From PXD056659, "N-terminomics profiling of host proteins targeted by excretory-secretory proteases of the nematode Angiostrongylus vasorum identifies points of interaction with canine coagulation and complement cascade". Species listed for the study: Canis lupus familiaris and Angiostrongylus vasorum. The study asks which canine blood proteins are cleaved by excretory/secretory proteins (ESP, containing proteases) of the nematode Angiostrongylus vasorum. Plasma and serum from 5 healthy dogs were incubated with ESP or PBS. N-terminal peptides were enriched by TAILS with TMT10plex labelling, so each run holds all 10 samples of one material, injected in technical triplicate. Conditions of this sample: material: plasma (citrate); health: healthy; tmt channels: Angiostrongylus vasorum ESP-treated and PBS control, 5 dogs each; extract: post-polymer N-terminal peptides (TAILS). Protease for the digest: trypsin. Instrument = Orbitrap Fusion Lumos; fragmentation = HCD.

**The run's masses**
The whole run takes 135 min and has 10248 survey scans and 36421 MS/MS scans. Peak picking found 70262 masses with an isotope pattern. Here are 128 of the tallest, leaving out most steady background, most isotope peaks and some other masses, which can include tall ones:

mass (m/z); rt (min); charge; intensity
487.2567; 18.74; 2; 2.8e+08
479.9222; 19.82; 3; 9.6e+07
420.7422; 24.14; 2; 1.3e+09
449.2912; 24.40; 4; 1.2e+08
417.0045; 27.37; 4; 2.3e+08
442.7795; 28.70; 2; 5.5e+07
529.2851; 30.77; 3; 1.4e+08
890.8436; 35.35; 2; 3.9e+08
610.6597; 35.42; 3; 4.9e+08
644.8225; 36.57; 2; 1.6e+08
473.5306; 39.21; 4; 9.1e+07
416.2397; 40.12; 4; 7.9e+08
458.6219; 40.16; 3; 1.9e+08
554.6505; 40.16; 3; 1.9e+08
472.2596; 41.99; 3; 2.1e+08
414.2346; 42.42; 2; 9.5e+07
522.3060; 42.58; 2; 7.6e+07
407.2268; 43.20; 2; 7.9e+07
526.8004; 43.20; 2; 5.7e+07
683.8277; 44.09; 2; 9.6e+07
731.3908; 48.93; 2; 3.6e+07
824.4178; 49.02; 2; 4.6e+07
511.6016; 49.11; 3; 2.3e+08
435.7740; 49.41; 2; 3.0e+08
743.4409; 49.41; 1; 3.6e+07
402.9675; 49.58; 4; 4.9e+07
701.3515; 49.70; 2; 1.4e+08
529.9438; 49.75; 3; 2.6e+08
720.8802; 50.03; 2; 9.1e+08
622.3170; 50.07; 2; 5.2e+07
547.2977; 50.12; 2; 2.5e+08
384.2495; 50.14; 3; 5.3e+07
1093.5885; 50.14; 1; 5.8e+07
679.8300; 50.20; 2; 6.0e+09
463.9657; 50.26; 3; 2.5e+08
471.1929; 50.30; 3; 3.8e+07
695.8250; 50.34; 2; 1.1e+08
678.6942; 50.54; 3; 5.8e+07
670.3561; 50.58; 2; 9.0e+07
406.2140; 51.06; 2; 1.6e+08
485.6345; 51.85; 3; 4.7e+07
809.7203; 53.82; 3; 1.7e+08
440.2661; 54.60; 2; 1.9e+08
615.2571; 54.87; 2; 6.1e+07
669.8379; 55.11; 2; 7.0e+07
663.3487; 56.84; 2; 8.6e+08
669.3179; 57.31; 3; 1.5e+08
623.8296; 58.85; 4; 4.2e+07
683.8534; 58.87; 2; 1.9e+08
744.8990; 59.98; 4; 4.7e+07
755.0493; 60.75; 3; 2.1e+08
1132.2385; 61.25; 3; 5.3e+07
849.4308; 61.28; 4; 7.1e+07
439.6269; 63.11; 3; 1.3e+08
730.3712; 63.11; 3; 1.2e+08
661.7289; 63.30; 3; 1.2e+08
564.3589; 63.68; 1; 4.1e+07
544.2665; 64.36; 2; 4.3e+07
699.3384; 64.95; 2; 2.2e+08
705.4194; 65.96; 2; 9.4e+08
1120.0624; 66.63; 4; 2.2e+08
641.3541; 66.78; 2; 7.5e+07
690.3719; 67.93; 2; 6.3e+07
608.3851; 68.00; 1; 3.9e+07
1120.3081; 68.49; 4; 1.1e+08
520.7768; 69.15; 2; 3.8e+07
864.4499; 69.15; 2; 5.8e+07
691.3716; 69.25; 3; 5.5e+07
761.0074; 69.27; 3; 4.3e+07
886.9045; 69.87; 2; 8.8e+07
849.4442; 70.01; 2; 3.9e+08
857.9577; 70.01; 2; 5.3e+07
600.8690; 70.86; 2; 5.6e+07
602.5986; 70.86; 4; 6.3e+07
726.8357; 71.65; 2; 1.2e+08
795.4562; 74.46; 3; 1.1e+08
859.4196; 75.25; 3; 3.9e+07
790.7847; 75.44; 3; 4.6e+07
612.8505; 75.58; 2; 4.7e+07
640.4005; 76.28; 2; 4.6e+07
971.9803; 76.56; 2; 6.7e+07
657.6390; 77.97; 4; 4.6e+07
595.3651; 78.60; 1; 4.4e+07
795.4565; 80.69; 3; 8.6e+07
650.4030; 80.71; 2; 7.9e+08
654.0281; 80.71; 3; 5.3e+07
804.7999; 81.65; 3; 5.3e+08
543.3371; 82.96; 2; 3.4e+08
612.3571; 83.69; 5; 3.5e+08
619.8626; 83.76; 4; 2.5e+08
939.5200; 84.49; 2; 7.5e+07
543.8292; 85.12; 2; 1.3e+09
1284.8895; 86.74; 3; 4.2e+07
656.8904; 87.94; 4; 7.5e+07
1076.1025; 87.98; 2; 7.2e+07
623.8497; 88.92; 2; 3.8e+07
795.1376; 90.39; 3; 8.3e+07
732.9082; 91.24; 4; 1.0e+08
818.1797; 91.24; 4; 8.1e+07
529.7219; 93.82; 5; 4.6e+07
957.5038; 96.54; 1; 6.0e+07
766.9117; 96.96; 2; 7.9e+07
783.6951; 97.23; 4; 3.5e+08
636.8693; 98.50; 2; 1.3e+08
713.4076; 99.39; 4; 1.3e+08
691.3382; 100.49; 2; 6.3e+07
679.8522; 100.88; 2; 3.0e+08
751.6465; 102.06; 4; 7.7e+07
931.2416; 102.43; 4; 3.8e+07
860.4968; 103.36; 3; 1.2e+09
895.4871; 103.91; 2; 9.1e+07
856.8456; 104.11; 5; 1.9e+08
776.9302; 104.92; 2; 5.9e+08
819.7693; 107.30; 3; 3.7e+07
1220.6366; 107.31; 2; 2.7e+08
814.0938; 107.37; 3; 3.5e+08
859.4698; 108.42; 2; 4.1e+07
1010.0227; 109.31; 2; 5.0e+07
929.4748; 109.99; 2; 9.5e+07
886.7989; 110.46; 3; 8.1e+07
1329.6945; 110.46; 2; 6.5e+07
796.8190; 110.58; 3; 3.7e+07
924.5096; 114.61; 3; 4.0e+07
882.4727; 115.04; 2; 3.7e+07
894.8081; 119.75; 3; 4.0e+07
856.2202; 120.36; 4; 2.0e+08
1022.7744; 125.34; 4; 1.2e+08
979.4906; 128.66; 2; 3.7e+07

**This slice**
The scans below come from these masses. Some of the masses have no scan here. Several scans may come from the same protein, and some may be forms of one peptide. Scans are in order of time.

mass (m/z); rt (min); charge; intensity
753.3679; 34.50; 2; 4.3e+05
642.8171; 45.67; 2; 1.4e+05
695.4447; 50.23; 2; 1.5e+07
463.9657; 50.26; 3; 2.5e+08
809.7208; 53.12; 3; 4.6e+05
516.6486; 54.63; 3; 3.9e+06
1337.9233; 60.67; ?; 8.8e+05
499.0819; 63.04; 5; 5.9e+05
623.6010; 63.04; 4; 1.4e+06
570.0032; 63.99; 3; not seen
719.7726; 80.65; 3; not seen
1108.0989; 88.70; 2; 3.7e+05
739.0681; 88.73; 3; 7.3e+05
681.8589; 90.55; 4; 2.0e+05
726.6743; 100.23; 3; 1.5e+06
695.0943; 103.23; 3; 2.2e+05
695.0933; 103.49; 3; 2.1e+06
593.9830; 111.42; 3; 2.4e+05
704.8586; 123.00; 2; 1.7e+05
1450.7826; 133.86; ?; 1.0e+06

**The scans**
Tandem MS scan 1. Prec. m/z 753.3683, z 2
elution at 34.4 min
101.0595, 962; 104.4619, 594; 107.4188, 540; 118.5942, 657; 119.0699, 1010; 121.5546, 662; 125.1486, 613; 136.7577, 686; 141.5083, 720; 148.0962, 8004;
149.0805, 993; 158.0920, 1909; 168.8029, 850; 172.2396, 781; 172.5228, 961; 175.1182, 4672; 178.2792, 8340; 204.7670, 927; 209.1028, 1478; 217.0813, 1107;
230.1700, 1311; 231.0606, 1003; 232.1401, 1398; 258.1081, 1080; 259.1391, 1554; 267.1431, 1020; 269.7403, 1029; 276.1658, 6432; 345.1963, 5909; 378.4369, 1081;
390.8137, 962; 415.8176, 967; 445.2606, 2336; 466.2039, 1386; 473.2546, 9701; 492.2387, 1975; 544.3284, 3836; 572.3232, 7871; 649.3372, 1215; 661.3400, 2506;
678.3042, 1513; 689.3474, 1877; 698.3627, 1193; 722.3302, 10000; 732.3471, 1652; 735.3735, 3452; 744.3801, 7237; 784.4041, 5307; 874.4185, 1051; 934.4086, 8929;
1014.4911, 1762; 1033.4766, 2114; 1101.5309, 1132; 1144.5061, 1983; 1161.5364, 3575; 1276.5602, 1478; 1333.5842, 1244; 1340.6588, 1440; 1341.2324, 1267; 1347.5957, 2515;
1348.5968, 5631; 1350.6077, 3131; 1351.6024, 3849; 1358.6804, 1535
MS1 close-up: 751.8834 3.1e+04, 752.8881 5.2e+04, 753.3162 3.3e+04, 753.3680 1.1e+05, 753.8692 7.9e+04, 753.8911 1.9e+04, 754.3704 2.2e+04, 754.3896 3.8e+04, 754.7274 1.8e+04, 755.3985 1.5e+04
Assigned peaks:
  175.1182 y1 +R
  276.1658 y2 +T
  492.2387 y4 +SE
  722.3302 y6 +TE
  934.4086 y8 +PD
  1033.4766 y9 +V
  1161.5364 y10 +Q
  345.1963 b1 +[TMT6plex]-D
  473.2546 b2 +Q
  572.3232 b3 +V
  784.4041 b5 +PD
  1014.4911 b7 +TE
  1101.5309 b8 +S
  158.0920 y1-NH3
  259.1391 y2-NH3
  1144.5061 y10-NH3
  445.2606 a2
  544.3284 a3
  217.0813 int DT
  230.1700 whole tag
Sequence: [TMT6plex]-DQVPDTESETR - near certain
From: Complement C3 (C3, A0A8C0NYP3, Canis lupus)

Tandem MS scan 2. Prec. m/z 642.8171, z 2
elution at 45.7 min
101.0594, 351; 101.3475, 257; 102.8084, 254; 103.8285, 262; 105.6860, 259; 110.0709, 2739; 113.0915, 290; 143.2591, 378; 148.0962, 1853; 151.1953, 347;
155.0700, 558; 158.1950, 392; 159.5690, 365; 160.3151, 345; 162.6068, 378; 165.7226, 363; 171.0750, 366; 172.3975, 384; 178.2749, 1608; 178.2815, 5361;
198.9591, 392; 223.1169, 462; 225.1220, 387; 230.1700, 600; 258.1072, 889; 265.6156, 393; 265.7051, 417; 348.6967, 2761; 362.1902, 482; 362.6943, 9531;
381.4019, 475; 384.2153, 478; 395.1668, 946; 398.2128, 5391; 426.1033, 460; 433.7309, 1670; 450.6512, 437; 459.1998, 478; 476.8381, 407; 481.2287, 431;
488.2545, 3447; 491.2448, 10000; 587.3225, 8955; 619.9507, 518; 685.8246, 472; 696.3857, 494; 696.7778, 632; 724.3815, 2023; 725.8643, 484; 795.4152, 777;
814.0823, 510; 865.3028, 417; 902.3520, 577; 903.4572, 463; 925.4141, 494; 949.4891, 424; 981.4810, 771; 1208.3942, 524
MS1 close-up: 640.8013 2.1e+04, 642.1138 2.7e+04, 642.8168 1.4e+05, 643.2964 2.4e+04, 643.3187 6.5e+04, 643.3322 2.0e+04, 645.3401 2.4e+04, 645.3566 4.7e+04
Assigned peaks:
  488.2545 b2 +[TMT6plex]-EE
  587.3225 b3 +V
  724.3815 b4 +H
  795.4152 b5 +A
  398.2128 b5^2+
  433.7309 b6^2+ +A
  981.4810 b7 +D
  491.2448 b7^2+
  696.3857 a4
  258.1072 int AAD
  395.1668 int HAAD
  110.0709 imm. H
  230.1700 whole tag
Sequence: [TMT6plex]-EEVHAADLGD - very likely
From: Complement C3 (C3, A0A8C0NYP3, Canis lupus)

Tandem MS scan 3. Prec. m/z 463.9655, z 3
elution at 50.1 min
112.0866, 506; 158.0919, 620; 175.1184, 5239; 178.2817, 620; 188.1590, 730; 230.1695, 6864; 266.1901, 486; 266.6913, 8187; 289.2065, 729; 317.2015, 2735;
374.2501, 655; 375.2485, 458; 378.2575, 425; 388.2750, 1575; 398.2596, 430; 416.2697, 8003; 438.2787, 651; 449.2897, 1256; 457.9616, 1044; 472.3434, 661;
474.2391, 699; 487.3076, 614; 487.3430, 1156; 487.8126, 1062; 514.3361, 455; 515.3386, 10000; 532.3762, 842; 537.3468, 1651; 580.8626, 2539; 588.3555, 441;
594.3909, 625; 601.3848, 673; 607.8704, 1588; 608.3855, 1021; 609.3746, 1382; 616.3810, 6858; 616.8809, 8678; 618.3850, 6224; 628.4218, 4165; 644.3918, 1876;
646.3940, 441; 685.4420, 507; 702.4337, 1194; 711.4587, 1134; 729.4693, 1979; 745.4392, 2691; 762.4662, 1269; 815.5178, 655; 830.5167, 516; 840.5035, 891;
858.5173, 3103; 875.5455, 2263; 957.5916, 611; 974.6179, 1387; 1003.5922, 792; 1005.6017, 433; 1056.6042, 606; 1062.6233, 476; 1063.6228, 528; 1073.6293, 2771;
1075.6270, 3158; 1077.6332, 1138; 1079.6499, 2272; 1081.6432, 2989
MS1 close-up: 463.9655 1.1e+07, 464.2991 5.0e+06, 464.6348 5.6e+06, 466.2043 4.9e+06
Assigned peaks:
  175.1184 y1 +R
  532.3762 y2 +K[TMT6plex]
  266.6913 y2^2+
  762.4662 y4 +TE
  875.5455 y5 +L
  438.2787 y5^2+
  974.6179 y6 +V
  487.8126 y6^2+
  537.3468 y7^2+ +V
  317.2015 b1 +[TMT6plex]-S
  416.2697 b2 +V
  515.3386 b3 +V
  628.4218 b4 +L
  729.4693 b5 +T
  858.5173 b6 +E
  608.3855 b7^2+ +K[TMT6plex]
  158.0919 y1-NH3
  644.3918 y3-NH3
  745.4392 y4-NH3
  957.5916 y6-NH3
  398.2596 b2-H2O
  711.4587 b5-H2O
  840.5035 b6-H2O
  289.2065 a1
  388.2750 a2
  487.3430 a3
  830.5167 a6
  457.9616 prec-H2O^3+
  487.3076 int EK[TMT6plex]
  588.3555 int TEK[TMT6plex]
  112.0866 imm. R-NH3
  230.1695 whole tag
Sequence: [TMT6plex]-SVVLTEK[TMT6plex]R - near certain
From: Complement C3 (C3, A0A8C0NYP3, Canis lupus)

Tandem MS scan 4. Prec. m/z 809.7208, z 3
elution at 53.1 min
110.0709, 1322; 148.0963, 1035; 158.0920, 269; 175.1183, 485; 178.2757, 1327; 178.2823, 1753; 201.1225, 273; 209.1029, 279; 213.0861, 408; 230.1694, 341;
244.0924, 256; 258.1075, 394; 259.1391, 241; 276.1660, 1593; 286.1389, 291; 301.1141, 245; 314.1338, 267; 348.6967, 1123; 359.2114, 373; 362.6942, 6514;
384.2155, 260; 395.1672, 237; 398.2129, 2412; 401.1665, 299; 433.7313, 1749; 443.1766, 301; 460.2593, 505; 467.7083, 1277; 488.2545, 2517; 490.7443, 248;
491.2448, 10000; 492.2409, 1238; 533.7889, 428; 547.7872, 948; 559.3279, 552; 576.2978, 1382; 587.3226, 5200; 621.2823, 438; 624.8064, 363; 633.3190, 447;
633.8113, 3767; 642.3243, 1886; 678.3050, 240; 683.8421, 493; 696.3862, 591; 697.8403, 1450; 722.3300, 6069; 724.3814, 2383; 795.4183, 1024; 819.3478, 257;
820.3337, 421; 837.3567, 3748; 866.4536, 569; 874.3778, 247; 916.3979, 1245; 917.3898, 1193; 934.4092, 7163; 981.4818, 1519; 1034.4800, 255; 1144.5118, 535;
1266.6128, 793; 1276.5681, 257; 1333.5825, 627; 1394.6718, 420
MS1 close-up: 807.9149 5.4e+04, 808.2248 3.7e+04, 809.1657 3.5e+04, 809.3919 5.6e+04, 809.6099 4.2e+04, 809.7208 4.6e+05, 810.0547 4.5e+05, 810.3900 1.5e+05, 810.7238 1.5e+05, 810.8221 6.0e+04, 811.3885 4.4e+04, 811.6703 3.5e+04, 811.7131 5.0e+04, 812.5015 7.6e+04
Relative to scan 1, the neutral mass is about 921.42 Da heavier. Shared peaks include that scan's y1, y2, y4, y6 and y8. Moved by the same mass: that scan's b1 to 1266.6128 (b10 here), b2 to 1394.6718 (b11 here).
Assigned peaks:
  175.1183 y1 +R
  276.1660 y2 +T
  492.2409 y4 +SE
  621.2823 y5 +E
  722.3300 y6 +T
  837.3567 y7 +D
  934.4092 y8 +P
  467.7083 y8^2+
  1276.5681 y11 +DQV
  1333.5825 y12 +G
  359.2114 b1 +[TMT6plex]-E
  488.2545 b2 +E
  587.3226 b3 +V
  724.3814 b4 +H
  362.6942 b4^2+
  795.4183 b5 +A
  398.2129 b5^2+
  866.4536 b6 +A
  433.7313 b6^2+
  981.4818 b7 +D
  491.2448 b7^2+
  547.7872 b8^2+ +L
  576.2978 b9^2+ +G
  1266.6128 b10 +D
  633.8113 b10^2+
  1394.6718 b11 +Q
  697.8403 b11^2+
  158.0920 y1-NH3
  259.1391 y2-NH3
  819.3478 y7-H2O
  820.3337 y7-NH3
  916.3979 y8-H2O
  917.3898 y8-NH3
  1144.5118 y10-NH3
  624.8064 b10-H2O^2+
  460.2593 a2
  559.3279 a3
  696.3862 a4
  209.1029 int HA
  213.0861 int PD
  244.0924 int DQ
  258.1075 int AAD
  286.1389 int DLG
  301.1141 int GDQ
  314.1338 int PDT
  395.1672 int HAAD
  401.1665 int DLGD
  443.1766 int PDTE
  110.0709 imm. H
  230.1694 whole tag
Sequence: [TMT6plex]-EEVHAADLGDQVPDTESETR - near certain
From: Complement C3 (C3, A0A8C0NYP3, Canis lupus)

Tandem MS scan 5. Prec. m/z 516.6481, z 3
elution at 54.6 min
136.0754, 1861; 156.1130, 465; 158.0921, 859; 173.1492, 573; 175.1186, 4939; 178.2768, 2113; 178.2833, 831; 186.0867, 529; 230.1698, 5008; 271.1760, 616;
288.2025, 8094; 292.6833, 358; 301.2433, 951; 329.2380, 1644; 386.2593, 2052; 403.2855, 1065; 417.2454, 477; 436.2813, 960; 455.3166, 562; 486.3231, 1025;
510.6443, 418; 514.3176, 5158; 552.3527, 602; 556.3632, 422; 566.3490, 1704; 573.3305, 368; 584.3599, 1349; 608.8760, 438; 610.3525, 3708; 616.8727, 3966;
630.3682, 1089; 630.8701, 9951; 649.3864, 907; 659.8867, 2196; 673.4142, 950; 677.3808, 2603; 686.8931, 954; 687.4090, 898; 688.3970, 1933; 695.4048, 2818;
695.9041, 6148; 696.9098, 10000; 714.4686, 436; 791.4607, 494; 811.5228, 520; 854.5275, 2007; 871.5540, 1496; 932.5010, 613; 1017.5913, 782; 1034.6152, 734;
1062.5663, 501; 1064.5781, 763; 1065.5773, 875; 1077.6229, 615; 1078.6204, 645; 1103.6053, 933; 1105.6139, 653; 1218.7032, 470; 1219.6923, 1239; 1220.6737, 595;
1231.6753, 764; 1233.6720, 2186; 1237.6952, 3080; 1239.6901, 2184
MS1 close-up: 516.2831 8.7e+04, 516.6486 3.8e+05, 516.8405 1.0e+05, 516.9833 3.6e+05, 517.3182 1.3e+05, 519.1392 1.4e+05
Assigned peaks:
  175.1186 y1 +R
  288.2025 y2 +L
  417.2454 y3 +E
  871.5540 y5 +PK[TMT6plex]
  436.2813 y5^2+
  1034.6152 y6 +Y
  1219.6923 y8 +GQ
  610.3525 y8^2+
  329.2380 b1 +[TMT6plex]-V
  386.2593 b2 +G
  514.3176 b3 +Q
  677.3808 b4 +Y
  566.3490 b6^2+ +PK[TMT6plex]
  630.8701 b7^2+ +E
  687.4090 b8^2+ +L
  158.0921 y1-NH3
  271.1760 y2-NH3
  854.5275 y5-NH3
  1017.5913 y6-NH3
  573.3305 y7-NH3^2+
  301.2433 a1
  486.3231 a3
  649.3864 a4
  510.6443 prec-H2O^3+
  186.0867 int GQ
  455.3166 int PK[TMT6plex]
  584.3599 int PK[TMT6plex]E
  136.0754 imm. Y
  230.1698 whole tag
Sequence: [TMT6plex]-VGQYPK[TMT6plex]ELR - near certain
From: a variant or close relative of Complement C3 (C3, A0A8C0NYP3, Canis lupus)

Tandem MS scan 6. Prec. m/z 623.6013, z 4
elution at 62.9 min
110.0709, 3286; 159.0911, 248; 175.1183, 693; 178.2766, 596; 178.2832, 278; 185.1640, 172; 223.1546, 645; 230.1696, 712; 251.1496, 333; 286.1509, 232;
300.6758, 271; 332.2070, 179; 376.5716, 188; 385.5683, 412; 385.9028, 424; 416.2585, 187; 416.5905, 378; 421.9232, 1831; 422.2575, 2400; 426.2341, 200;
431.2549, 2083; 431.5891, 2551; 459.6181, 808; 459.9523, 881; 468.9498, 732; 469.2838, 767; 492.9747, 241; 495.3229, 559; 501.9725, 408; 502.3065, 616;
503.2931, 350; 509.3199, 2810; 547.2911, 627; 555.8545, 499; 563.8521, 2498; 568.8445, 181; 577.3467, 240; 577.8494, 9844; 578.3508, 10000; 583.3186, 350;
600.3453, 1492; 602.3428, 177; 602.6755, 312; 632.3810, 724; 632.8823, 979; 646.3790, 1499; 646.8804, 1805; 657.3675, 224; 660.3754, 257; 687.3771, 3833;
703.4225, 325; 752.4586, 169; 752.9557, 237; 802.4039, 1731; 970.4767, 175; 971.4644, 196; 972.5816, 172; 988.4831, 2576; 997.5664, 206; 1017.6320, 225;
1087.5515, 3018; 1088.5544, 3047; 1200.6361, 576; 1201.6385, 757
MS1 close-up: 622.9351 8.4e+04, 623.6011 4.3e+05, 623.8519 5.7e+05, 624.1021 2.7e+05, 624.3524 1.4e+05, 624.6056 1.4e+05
Assigned peaks:
  175.1183 y1 +R
  416.2585 y3 +LQ
  503.2931 y4 +S
  600.3453 y5 +P
  300.6758 y5^2+
  687.3771 y6 +S
  802.4039 y7 +D
  988.4831 y8 +W
  1087.5515 y9 +V
  1200.6361 y10 +I
  547.2911 b3 +[TMT6plex]-STE
  660.3754 b4 +I
  1017.6320 b5 +K[TMT6plex]
  509.3199 b5^2+
  577.8494 b6^2+ +H
  385.5683 b6^3+
  646.3790 b7^2+ +H
  431.2549 b7^3+
  468.9498 b8^3+ +I
  752.4586 b9^2+ +V
  501.9725 b9^3+
  602.3428 b11^3+ +WD
  286.1509 y2-NH3
  583.3186 y5-NH3
  970.4767 y8-H2O
  971.4644 y8-NH3
  568.8445 b6-H2O^2+
  632.3810 a4
  223.1546 int HI-CO
  251.1496 int HI
  426.2341 int PSLQ
  495.3229 int K[TMT6plex]H
  110.0709 imm. H
  159.0911 imm. W
  230.1696 whole tag
  385.9028 b6^3+ iso1
  431.5891 b7^3+ iso1
  469.2838 b8^3+ iso1
  502.3065 b9^3+ iso1
  578.3508 b6^2+ iso1
  602.6755 b11^3+ iso1
  646.8804 b7^2+ iso1
  752.9557 b9^2+ iso1
  1088.5544 y9 iso1
  1201.6385 y10 iso1
Sequence: [TMT6plex]-STEIK[TMT6plex]HHIVWDSPSLQR - near certain
From: Complement C3 (C3, A0A8C0NYP3, Canis lupus)

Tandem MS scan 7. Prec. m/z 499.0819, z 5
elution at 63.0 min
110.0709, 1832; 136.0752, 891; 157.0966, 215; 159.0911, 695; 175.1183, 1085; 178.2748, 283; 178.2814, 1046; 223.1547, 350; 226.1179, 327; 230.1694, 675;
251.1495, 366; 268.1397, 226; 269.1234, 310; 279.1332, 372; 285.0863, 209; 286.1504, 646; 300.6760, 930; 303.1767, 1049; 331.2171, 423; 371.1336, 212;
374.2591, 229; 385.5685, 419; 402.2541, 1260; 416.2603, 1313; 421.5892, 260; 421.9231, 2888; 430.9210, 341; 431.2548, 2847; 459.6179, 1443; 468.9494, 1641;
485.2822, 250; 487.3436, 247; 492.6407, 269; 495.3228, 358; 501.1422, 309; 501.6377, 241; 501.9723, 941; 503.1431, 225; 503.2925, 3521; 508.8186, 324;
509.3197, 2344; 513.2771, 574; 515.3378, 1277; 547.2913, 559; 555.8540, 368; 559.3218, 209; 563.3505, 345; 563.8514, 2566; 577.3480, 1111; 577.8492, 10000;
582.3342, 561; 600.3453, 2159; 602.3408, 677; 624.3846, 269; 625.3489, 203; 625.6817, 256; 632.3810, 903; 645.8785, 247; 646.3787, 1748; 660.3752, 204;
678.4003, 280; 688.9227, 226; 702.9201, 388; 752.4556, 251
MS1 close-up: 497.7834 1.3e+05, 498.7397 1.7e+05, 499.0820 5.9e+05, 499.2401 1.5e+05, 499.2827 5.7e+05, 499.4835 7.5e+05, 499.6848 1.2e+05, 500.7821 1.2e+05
The same neutral mass as scan 6, at another charge and at about the same time. Shared peaks include scan 6's b9^2+, b9^3+, b11^3+, y1, y3, y4, y5 and y5^2+.
Assigned peaks:
  175.1183 y1 +R
  303.1767 y2 +Q
  416.2603 y3 +L
  503.2925 y4 +S
  600.3453 y5 +P
  300.6760 y5^2+
  547.2913 b3 +[TMT6plex]-STE
  660.3752 b4 +I
  509.3197 b5^2+ +K[TMT6plex]
  577.8492 b6^2+ +H
  385.5685 b6^3+
  646.3787 b7^2+ +H
  431.2548 b7^3+
  702.9201 b8^2+ +I
  468.9494 b8^3+
  752.4556 b9^2+ +V
  501.9723 b9^3+
  602.3408 b11^3+ +WD
  286.1504 y2-NH3
  485.2822 y4-H2O
  582.3342 y5-H2O
  632.3810 a4
  223.1547 int HI-CO
  251.1495 int HI
  495.3228 int K[TMT6plex]H
  110.0709 imm. H
  159.0911 imm. W
  230.1694 whole tag
Sequence: [TMT6plex]-STEIK[TMT6plex]HHIVWDSPSLQR - near certain
From: Complement C3 (C3, A0A8C0NYP3, Canis lupus)

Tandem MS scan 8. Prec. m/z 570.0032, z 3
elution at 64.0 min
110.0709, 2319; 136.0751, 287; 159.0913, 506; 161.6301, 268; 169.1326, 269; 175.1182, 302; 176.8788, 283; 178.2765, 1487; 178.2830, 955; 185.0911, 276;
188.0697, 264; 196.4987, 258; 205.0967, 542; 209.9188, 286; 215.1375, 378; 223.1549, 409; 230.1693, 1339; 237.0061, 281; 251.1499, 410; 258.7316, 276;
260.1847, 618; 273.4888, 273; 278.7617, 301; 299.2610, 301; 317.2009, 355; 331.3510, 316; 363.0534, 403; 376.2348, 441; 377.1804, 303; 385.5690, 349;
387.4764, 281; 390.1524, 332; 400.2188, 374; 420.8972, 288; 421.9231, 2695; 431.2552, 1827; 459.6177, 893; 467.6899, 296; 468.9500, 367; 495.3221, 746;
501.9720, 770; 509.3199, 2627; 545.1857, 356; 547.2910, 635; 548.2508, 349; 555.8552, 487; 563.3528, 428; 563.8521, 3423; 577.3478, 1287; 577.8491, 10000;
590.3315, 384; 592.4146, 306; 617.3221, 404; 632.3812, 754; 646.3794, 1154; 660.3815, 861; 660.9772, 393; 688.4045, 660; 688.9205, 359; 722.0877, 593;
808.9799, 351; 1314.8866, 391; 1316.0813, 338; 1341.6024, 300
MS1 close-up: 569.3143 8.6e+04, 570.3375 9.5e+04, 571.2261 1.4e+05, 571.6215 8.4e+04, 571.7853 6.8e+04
Compared with scan 7, this peptide measures about 783.39 Da lighter. The peaks in common include that scan's b3, b4, b5^2+, b6^2+ and b7^2+.
Assigned peaks:
  205.0967 y1 +W
  317.2009 b1 +[TMT6plex]-S
  547.2910 b3 +TE
  660.3815 b4 +I
  509.3199 b5^2+ +K[TMT6plex]
  577.8491 b6^2+ +H
  646.3794 b7^2+ +H
  632.3812 a4
  110.0709 imm. H
  159.0913 imm. W
  230.1693 whole tag
Sequence: [TMT6plex]-STEIK[TMT6plex]HHIVW - near certain
From: Complement C3 (C3, A0A8C0NYP3, Canis lupus)

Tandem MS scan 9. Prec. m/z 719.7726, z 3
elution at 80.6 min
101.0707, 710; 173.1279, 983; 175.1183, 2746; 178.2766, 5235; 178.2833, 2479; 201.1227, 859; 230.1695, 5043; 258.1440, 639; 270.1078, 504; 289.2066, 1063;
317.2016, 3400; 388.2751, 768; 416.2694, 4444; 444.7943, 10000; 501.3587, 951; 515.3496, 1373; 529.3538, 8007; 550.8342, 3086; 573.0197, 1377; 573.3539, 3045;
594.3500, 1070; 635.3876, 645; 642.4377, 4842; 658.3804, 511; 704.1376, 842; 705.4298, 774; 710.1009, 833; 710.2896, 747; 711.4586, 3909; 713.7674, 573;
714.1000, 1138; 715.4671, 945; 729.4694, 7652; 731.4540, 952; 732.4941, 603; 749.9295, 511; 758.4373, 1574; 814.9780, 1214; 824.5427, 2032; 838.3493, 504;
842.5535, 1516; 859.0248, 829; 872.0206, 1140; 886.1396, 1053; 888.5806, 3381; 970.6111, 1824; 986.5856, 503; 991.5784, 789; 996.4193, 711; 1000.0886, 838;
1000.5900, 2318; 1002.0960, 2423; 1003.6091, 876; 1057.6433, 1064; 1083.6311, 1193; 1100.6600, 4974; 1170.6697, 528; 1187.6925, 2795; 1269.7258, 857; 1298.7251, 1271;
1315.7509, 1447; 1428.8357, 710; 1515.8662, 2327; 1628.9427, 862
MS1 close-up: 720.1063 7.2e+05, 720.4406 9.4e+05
Assigned peaks:
  175.1183 y1 +R
  732.4941 y4 +TVK[TMT6plex]
  888.5806 y6 +GV
  444.7943 y6^2+
  1003.6091 y7 +D
  1100.6600 y8 +P
  550.8342 y8^2+
  1187.6925 y9 +S
  594.3500 y9^2+
  1315.7509 y10 +Q
  658.3804 y10^2+
  1428.8357 y11 +I
  1515.8662 y12 +S
  758.4373 y12^2+
  1628.9427 y13 +I
  814.9780 y13^2+
  317.2016 b1 +[TMT6plex]-S
  416.2694 b2 +V
  529.3538 b3 +I
  642.4377 b4 +I
  729.4694 b5 +S
  842.5535 b6 +I
  970.6111 b7 +Q
  1057.6433 b8 +S
  1269.7258 b10 +PD
  515.3496 y2-NH3
  715.4671 y4-NH3
  986.5856 y7-NH3
  1083.6311 y8-NH3
  1170.6697 y9-NH3
  1298.7251 y10-NH3
  749.9295 y12-NH3^2+
  711.4586 b5-H2O
  824.5427 b6-H2O
  289.2066 a1
  388.2751 a2
  501.3587 a3
  713.7674 prec-H2O^3+
  714.1000 prec-NH3^3+
  173.1279 int IS-CO
  201.1227 int IS
  258.1440 int GVT
  270.1078 int PDG
  101.0707 imm. Q
  230.1695 whole tag
Sequence: [TMT6plex]-SVIISIQSPDGVTVK[TMT6plex]R - near certain
From: Complement C3 (C3, A0A8C0NYP3, Canis lupus)

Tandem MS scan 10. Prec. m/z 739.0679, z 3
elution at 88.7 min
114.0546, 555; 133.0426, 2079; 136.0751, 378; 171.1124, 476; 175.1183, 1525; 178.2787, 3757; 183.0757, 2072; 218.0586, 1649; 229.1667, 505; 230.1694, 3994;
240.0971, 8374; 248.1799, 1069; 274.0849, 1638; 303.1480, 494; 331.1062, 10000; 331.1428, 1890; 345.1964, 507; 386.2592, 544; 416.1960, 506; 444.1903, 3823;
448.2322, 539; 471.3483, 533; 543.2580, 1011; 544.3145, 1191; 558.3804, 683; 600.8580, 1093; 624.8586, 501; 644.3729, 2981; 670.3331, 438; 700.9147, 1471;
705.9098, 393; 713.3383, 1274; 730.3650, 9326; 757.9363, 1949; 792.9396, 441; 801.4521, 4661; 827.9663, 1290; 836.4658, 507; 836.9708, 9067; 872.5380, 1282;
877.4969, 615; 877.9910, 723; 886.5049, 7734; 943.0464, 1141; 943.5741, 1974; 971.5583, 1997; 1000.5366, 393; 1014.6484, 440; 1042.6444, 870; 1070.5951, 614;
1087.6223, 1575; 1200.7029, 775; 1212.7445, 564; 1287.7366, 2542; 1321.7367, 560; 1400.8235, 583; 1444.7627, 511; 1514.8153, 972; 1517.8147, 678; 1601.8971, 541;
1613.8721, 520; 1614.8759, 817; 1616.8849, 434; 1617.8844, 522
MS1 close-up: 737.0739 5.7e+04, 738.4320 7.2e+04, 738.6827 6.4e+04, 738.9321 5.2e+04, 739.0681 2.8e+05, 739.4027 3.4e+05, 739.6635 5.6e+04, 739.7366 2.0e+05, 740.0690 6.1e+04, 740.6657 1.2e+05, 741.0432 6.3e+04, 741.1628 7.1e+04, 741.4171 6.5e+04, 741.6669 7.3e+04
Assigned peaks:
  175.1183 y1 +R
  448.2322 y3 +C[Carbamidomethyl]L
  730.3650 y6 +PGQ
  1087.6223 y7 +K[TMT6plex]
  544.3145 y7^2+
  1200.7029 y8 +L
  600.8580 y8^2+
  1287.7366 y9 +S
  644.3729 y9^2+
  1400.8235 y10 +L
  700.9147 y10^2+
  757.9363 y11^2+ +N
  1601.8971 y12 +S
  801.4521 y12^2+
  836.9708 y13^2+ +A
  886.5049 y14^2+ +V
  943.0464 y15^2+ +L
  971.5583 y16^2+ +G
  114.0546 b1 +[Acetyl]-A
  274.0849 b2 +C[Carbamidomethyl]
  331.1062 b3 +G
  444.1903 b4 +L
  543.2580 b5 +V
  713.3383 y6-NH3
  1070.5951 y7-NH3
  792.9396 y12-NH3^2+
  827.9663 y13-H2O^2+
  877.4969 y14-H2O^2+
  877.9910 y14-NH3^2+
  416.1960 a4
  171.1124 int GL
  218.0586 int C[Carbamidomethyl]G
  331.1428 int C[Carbamidomethyl]GL
  471.3483 int LK[TMT6plex]
  558.3804 int SLK[TMT6plex]
  133.0426 imm. C(cam)
  230.1694 whole tag
Sequence: [Acetyl]-AC[Carbamidomethyl]GLVASNLSLK[TMT6plex]PGQC[Carbamidomethyl]LR - near certain
From: Galectin (A0A8C0QJS6, Canis lupus)

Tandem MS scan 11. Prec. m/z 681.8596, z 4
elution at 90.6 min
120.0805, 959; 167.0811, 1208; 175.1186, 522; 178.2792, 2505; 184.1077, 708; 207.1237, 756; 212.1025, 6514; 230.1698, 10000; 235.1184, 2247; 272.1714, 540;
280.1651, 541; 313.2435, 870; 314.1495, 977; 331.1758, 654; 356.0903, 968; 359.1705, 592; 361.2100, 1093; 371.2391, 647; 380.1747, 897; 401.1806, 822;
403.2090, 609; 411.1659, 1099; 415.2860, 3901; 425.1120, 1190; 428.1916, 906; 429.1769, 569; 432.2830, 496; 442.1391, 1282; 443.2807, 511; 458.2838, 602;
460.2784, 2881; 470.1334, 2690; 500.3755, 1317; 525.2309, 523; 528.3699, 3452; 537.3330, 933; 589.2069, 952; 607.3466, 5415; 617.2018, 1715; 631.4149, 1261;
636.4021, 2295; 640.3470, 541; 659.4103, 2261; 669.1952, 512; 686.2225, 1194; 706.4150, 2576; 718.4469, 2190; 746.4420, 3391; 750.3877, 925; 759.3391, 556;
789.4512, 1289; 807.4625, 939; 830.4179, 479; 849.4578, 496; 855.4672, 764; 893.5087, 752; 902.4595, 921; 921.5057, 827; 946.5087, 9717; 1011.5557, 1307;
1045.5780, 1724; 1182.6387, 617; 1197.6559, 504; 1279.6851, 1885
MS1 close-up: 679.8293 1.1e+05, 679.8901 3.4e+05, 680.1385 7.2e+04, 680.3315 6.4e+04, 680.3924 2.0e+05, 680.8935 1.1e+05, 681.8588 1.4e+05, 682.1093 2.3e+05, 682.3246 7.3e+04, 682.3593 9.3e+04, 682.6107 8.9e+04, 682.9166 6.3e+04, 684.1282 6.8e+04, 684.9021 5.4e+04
Assigned peaks:
  175.1186 y1 +R
  750.3877 y6
  849.4578 y7 +V
  946.5087 y8 +P
  1045.5780 y9 +V
  1182.6387 y10 +H
  1279.6851 y11 +P
  640.3470 y11^2+
  902.4595 y17^2+
  361.2100 b1 +[TMT6plex]-M
  460.2784 b2 +V
  607.3466 b3 +F
  706.4150 b4 +V
  807.4625 b5 +T
  921.5057 b6 +N
  789.4512 b5-H2O
  432.2830 a2
  893.5087 a6
  403.2090 int PAPH
  525.2309 int PDGSPA
  120.0805 imm. F
  230.1698 whole tag
Sequence: [TMT6plex]-MVFVTNPDGSPAPHVPVGIQNYR - near certain
From: Complement C3 (C3, A0A8C0NYP3, Canis lupus)

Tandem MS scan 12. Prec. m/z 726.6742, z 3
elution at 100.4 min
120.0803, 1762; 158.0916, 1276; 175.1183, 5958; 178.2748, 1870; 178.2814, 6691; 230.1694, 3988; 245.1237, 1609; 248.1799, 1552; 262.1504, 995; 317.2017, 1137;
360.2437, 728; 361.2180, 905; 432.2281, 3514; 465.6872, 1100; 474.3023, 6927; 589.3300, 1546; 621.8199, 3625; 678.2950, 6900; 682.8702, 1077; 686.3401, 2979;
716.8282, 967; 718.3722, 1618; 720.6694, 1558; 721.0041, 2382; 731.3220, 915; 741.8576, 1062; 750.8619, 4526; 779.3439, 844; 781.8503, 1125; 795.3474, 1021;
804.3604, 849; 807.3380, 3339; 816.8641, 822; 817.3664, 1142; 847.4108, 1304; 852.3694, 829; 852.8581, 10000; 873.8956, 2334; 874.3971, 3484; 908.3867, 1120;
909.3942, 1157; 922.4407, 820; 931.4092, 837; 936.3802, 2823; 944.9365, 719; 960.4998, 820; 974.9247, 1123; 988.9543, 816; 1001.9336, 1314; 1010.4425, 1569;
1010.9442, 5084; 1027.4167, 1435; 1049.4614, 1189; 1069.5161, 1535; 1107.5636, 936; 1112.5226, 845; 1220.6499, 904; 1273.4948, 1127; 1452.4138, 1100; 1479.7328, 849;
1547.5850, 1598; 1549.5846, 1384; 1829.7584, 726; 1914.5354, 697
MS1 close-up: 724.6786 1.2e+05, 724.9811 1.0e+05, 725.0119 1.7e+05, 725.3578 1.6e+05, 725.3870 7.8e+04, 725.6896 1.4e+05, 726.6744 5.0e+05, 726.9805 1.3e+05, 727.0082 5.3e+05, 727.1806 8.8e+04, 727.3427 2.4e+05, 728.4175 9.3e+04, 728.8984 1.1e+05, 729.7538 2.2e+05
Assigned peaks:
  175.1183 y1 +R
  262.1504 y2 +S
  361.2180 y3 +V
  474.3023 y4 +I
  589.3300 y5 +D
  718.3722 y6 +E
  847.4108 y7 +E
  960.4998 y8 +L
  1107.5636 y9 +F
  1220.6499 y10 +L
  686.3401 y11^2+ +E[Cation:Na]
  750.8619 y12^2+ +E
  873.8956 y14^2+ +MD
  931.4092 y15^2+ +D
  317.2017 b1 +[TMT6plex]-S
  432.2281 b2 +D
  678.2950 b4 +MD
  807.3380 b5 +E
  158.0916 y1-NH3
  245.1237 y2-NH3
  741.8576 y12-H2O^2+
  779.3439 a5
  720.6694 prec-H2O^3+
  721.0041 prec-NH3^3+
  120.0803 imm. F
  230.1694 whole tag
  874.3971 y14^2+ iso1
Sequence: [TMT6plex]-SDMDEELFLEEDIVSR with a sodium ion in place of a proton (+21.982 Da) (unlocalised) - very likely
From: Complement C3 (C3, A0A8C0NYP3, Canis lupus)

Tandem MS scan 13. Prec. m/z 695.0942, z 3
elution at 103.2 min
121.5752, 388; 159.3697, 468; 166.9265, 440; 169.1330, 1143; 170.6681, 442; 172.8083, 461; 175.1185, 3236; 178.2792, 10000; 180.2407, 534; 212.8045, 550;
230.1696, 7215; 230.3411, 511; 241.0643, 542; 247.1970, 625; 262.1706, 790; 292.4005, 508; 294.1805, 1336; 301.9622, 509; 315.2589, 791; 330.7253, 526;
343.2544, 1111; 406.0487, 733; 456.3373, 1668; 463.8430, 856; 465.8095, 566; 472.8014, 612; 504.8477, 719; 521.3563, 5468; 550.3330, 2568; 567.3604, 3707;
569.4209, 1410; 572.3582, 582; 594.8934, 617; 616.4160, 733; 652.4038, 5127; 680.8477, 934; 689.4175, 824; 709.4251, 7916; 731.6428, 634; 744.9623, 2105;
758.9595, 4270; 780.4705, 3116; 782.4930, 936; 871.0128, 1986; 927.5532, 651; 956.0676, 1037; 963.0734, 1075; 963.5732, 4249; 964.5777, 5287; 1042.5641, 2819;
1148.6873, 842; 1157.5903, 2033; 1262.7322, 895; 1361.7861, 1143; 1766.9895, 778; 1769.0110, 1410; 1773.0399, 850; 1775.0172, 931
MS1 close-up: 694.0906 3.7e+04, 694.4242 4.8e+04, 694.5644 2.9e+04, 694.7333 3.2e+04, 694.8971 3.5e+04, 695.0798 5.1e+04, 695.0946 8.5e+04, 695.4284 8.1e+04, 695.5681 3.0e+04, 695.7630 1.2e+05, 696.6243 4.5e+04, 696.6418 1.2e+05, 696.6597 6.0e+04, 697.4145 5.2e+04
Assigned peaks:
  175.1185 y1 +R
  567.3604 y5
  780.4705 y7 +NV
  1042.5641 y9 +FD
  1157.5903 y10 +D
  871.0128 y13^2+ +LLK[TMT6plex]
  343.2544 b1 +[TMT6plex]-L
  456.3373 b2 +L
  569.4209 b3 +L
  463.8430 b4^2+ +K[TMT6plex]
  521.3563 b5^2+ +D
  594.8934 b6^2+ +F
  652.4038 b7^2+ +D
  709.4251 b8^2+ +N
  758.9595 b9^2+ +V
  550.3330 y5-NH3
  315.2589 a1
  689.4175 prec-NH3^3+
  294.1805 int VPP
  230.1696 whole tag
Sequence: [TMT6plex]-LLLK[TMT6plex]DFDNVPPVVR - near certain
From: Complement C3 (C3, A0A8C0NYP3, Canis lupus)

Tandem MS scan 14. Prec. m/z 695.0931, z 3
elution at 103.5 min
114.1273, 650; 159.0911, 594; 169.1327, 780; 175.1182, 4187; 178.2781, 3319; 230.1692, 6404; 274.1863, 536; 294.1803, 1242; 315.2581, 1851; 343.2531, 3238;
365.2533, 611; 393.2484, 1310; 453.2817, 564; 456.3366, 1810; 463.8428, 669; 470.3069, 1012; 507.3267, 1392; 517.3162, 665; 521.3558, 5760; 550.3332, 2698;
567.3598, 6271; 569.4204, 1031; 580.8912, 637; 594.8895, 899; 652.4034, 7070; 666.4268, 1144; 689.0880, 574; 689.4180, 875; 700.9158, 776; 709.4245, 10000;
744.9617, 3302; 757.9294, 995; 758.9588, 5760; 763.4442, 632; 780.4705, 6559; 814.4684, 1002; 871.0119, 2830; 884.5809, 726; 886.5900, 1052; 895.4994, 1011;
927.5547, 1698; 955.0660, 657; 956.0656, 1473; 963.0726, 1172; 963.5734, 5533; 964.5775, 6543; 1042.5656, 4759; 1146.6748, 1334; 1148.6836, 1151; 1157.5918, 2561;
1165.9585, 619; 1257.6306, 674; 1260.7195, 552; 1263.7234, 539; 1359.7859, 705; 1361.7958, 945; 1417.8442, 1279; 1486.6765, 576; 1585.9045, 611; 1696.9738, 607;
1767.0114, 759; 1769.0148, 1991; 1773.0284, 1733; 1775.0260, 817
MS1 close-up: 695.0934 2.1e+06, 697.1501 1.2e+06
Same precursor as scan 13 and at about the same time. Shared peaks include that scan's b8^2+, b9^2+, y1, y5, y7, y9, y10 and y13^2+.
Assigned peaks:
  175.1182 y1 +R
  274.1863 y2 +V
  470.3069 y4 +PV
  567.3598 y5 +P
  666.4268 y6 +V
  780.4705 y7 +N
  895.4994 y8 +D
  1042.5656 y9 +F
  1157.5918 y10 +D
  757.9294 y11^2+ +K[TMT6plex]
  814.4684 y12^2+ +L
  871.0119 y13^2+ +L
  343.2531 b1 +[TMT6plex]-L
  456.3366 b2 +L
  569.4204 b3 +L
  463.8428 b4^2+ +K[TMT6plex]
  521.3558 b5^2+ +D
  594.8895 b6^2+ +F
  652.4034 b7^2+ +D
  1417.8442 b8 +N
  709.4245 b8^2+
  758.9588 b9^2+ +V
  453.2817 y4-NH3
  550.3332 y5-NH3
  763.4442 y7-NH3
  700.9158 b8-NH3^2+
  315.2581 a1
  689.0880 prec-H2O^3+
  689.4180 prec-NH3^3+
  294.1803 int VPP
  393.2484 int VPPV
  230.1692 whole tag
Sequence: [TMT6plex]-LLLK[TMT6plex]DFDNVPPVVR - near certain
From: Complement C3 (C3, A0A8C0NYP3, Canis lupus)

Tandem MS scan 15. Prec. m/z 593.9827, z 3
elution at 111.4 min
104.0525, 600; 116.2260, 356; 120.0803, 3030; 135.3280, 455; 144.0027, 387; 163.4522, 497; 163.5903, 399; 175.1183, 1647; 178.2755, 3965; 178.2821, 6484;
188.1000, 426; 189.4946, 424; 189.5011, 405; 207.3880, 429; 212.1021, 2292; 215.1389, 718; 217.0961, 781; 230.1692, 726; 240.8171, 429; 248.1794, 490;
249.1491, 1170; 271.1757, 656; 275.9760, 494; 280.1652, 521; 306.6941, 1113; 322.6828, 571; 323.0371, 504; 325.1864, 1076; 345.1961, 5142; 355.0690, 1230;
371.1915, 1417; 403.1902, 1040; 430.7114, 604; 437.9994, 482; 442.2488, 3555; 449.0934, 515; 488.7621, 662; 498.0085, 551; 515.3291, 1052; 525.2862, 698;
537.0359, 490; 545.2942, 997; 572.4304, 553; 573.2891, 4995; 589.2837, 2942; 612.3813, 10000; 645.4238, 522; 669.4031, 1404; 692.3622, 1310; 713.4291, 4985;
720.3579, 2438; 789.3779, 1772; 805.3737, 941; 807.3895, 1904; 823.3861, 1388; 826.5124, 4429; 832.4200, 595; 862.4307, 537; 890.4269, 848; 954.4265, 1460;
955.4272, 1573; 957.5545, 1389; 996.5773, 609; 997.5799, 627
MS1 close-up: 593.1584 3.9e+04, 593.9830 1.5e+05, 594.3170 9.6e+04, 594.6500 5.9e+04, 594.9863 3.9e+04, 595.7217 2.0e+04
Assigned peaks:
  175.1183 y1 +R
  515.3291 y4 +NIL
  612.3813 y5 +P
  306.6941 y5^2+
  713.4291 y6 +T
  826.5124 y7 +I
  345.1961 b1 +[TMT6plex]-D
  442.2488 b2 +P
  573.2891 b3 +M
  720.3579 b4 +F
  807.3895 b5 +S
  954.4265 b6 +M[Oxidation]
  271.1757 y2-NH3
  996.5773 y9-CH4SO
  789.3779 b5-H2O
  890.4269 b6-CH4SO
  545.2942 a3
  692.3622 a4
  212.1021 int PN
  215.1389 int IT
  325.1864 int PNI
  104.0525 imm. M
  120.0803 imm. F
  230.1692 whole tag
  955.4272 b6 iso1
  997.5799 y9-CH4SO iso1
Sequence: [TMT6plex]-DPMFSM[Oxidation]ITPNILR - very likely
From: Complement C3 (C3, A0A8C0NYP3, Canis lupus)

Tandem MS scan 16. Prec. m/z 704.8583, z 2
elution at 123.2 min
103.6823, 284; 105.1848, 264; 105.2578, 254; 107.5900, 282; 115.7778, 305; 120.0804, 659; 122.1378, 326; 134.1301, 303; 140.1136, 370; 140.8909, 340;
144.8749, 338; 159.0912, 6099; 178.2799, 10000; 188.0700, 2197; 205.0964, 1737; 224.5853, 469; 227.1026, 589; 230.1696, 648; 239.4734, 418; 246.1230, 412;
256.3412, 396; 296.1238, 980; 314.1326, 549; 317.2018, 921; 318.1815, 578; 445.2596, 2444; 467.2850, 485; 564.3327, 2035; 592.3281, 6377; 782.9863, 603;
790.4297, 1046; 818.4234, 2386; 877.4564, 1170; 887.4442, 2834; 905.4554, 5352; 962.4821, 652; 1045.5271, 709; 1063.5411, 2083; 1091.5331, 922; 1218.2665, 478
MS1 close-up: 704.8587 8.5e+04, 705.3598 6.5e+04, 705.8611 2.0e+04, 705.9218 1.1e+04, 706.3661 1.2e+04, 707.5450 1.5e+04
Assigned peaks:
  205.0964 y1 +W
  318.1815 y2 +L
  317.2018 b1 +[TMT6plex]-S
  445.2596 b2 +Q
  592.3281 b3 +F
  818.4234 b5 +PE
  905.4554 b6 +S
  1091.5331 b7 +W
  887.4442 b6-H2O
  564.3327 a3
  790.4297 a5
  877.4564 a6
  1063.5411 a7
  227.1026 int PE
  296.1238 int PES-H2O
  314.1326 int PES
  120.0804 imm. F
  159.0912 imm. W
  230.1696 whole tag
Sequence: [TMT6plex]-SQFPESWLW - near certain
From: Complement C3 (C3, A0A8C0NYP3, Canis lupus)

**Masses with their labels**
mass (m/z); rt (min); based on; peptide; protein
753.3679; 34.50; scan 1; [TMT6plex]-DQVPDTESETR; Complement C3 (A0A8C0NYP3)
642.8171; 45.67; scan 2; [TMT6plex]-EEVHAADLGD; Complement C3 (A0A8C0NYP3)
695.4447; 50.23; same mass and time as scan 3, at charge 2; [TMT6plex]-SVVLTEK[TMT6plex]R; Complement C3 (A0A8C0NYP3)
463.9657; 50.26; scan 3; [TMT6plex]-SVVLTEK[TMT6plex]R; Complement C3 (A0A8C0NYP3)
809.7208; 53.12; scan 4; [TMT6plex]-EEVHAADLGDQVPDTESETR; Complement C3 (A0A8C0NYP3)
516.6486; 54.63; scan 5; [TMT6plex]-VGQYPK[TMT6plex]ELR; a variant or close relative of Complement C3 (A0A8C0NYP3)
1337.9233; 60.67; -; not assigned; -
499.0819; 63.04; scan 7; [TMT6plex]-STEIK[TMT6plex]HHIVWDSPSLQR; Complement C3 (A0A8C0NYP3)
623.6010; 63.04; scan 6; [TMT6plex]-STEIK[TMT6plex]HHIVWDSPSLQR; Complement C3 (A0A8C0NYP3)
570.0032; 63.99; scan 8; [TMT6plex]-STEIK[TMT6plex]HHIVW; Complement C3 (A0A8C0NYP3)
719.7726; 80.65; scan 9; [TMT6plex]-SVIISIQSPDGVTVK[TMT6plex]R; Complement C3 (A0A8C0NYP3)
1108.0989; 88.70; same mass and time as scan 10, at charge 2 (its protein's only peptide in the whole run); [Acetyl]-AC[Carbamidomethyl]GLVASNLSLK[TMT6plex]PGQC[Carbamidomethyl]LR; Galectin (A0A8C0QJS6) (rests on one peptide)
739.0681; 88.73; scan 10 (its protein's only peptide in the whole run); [Acetyl]-AC[Carbamidomethyl]GLVASNLSLK[TMT6plex]PGQC[Carbamidomethyl]LR; Galectin (A0A8C0QJS6) (rests on one peptide)
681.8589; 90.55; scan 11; [TMT6plex]-MVFVTNPDGSPAPHVPVGIQNYR; Complement C3 (A0A8C0NYP3)
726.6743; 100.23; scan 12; [TMT6plex]-SDMDEELFLEEDIVSR and a sodium ion in place of a proton (+21.982 Da), position not fixed by the fragments; Complement C3 (A0A8C0NYP3)
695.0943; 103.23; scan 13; [TMT6plex]-LLLK[TMT6plex]DFDNVPPVVR; Complement C3 (A0A8C0NYP3)
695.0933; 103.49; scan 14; [TMT6plex]-LLLK[TMT6plex]DFDNVPPVVR; Complement C3 (A0A8C0NYP3)
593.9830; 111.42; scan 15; [TMT6plex]-DPMFSM[Oxidation]ITPNILR; Complement C3 (A0A8C0NYP3)
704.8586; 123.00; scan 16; [TMT6plex]-SQFPESWLW; Complement C3 (A0A8C0NYP3)
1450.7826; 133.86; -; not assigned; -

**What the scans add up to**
- Scans 1, 2, 3, 4, 5, 6, 7, 8, 9, 11, 12, 13, 14, 15 and 16: 13 peptides of Complement C3 (C3, A0A8C0NYP3, Canis lupus) or of its close relatives.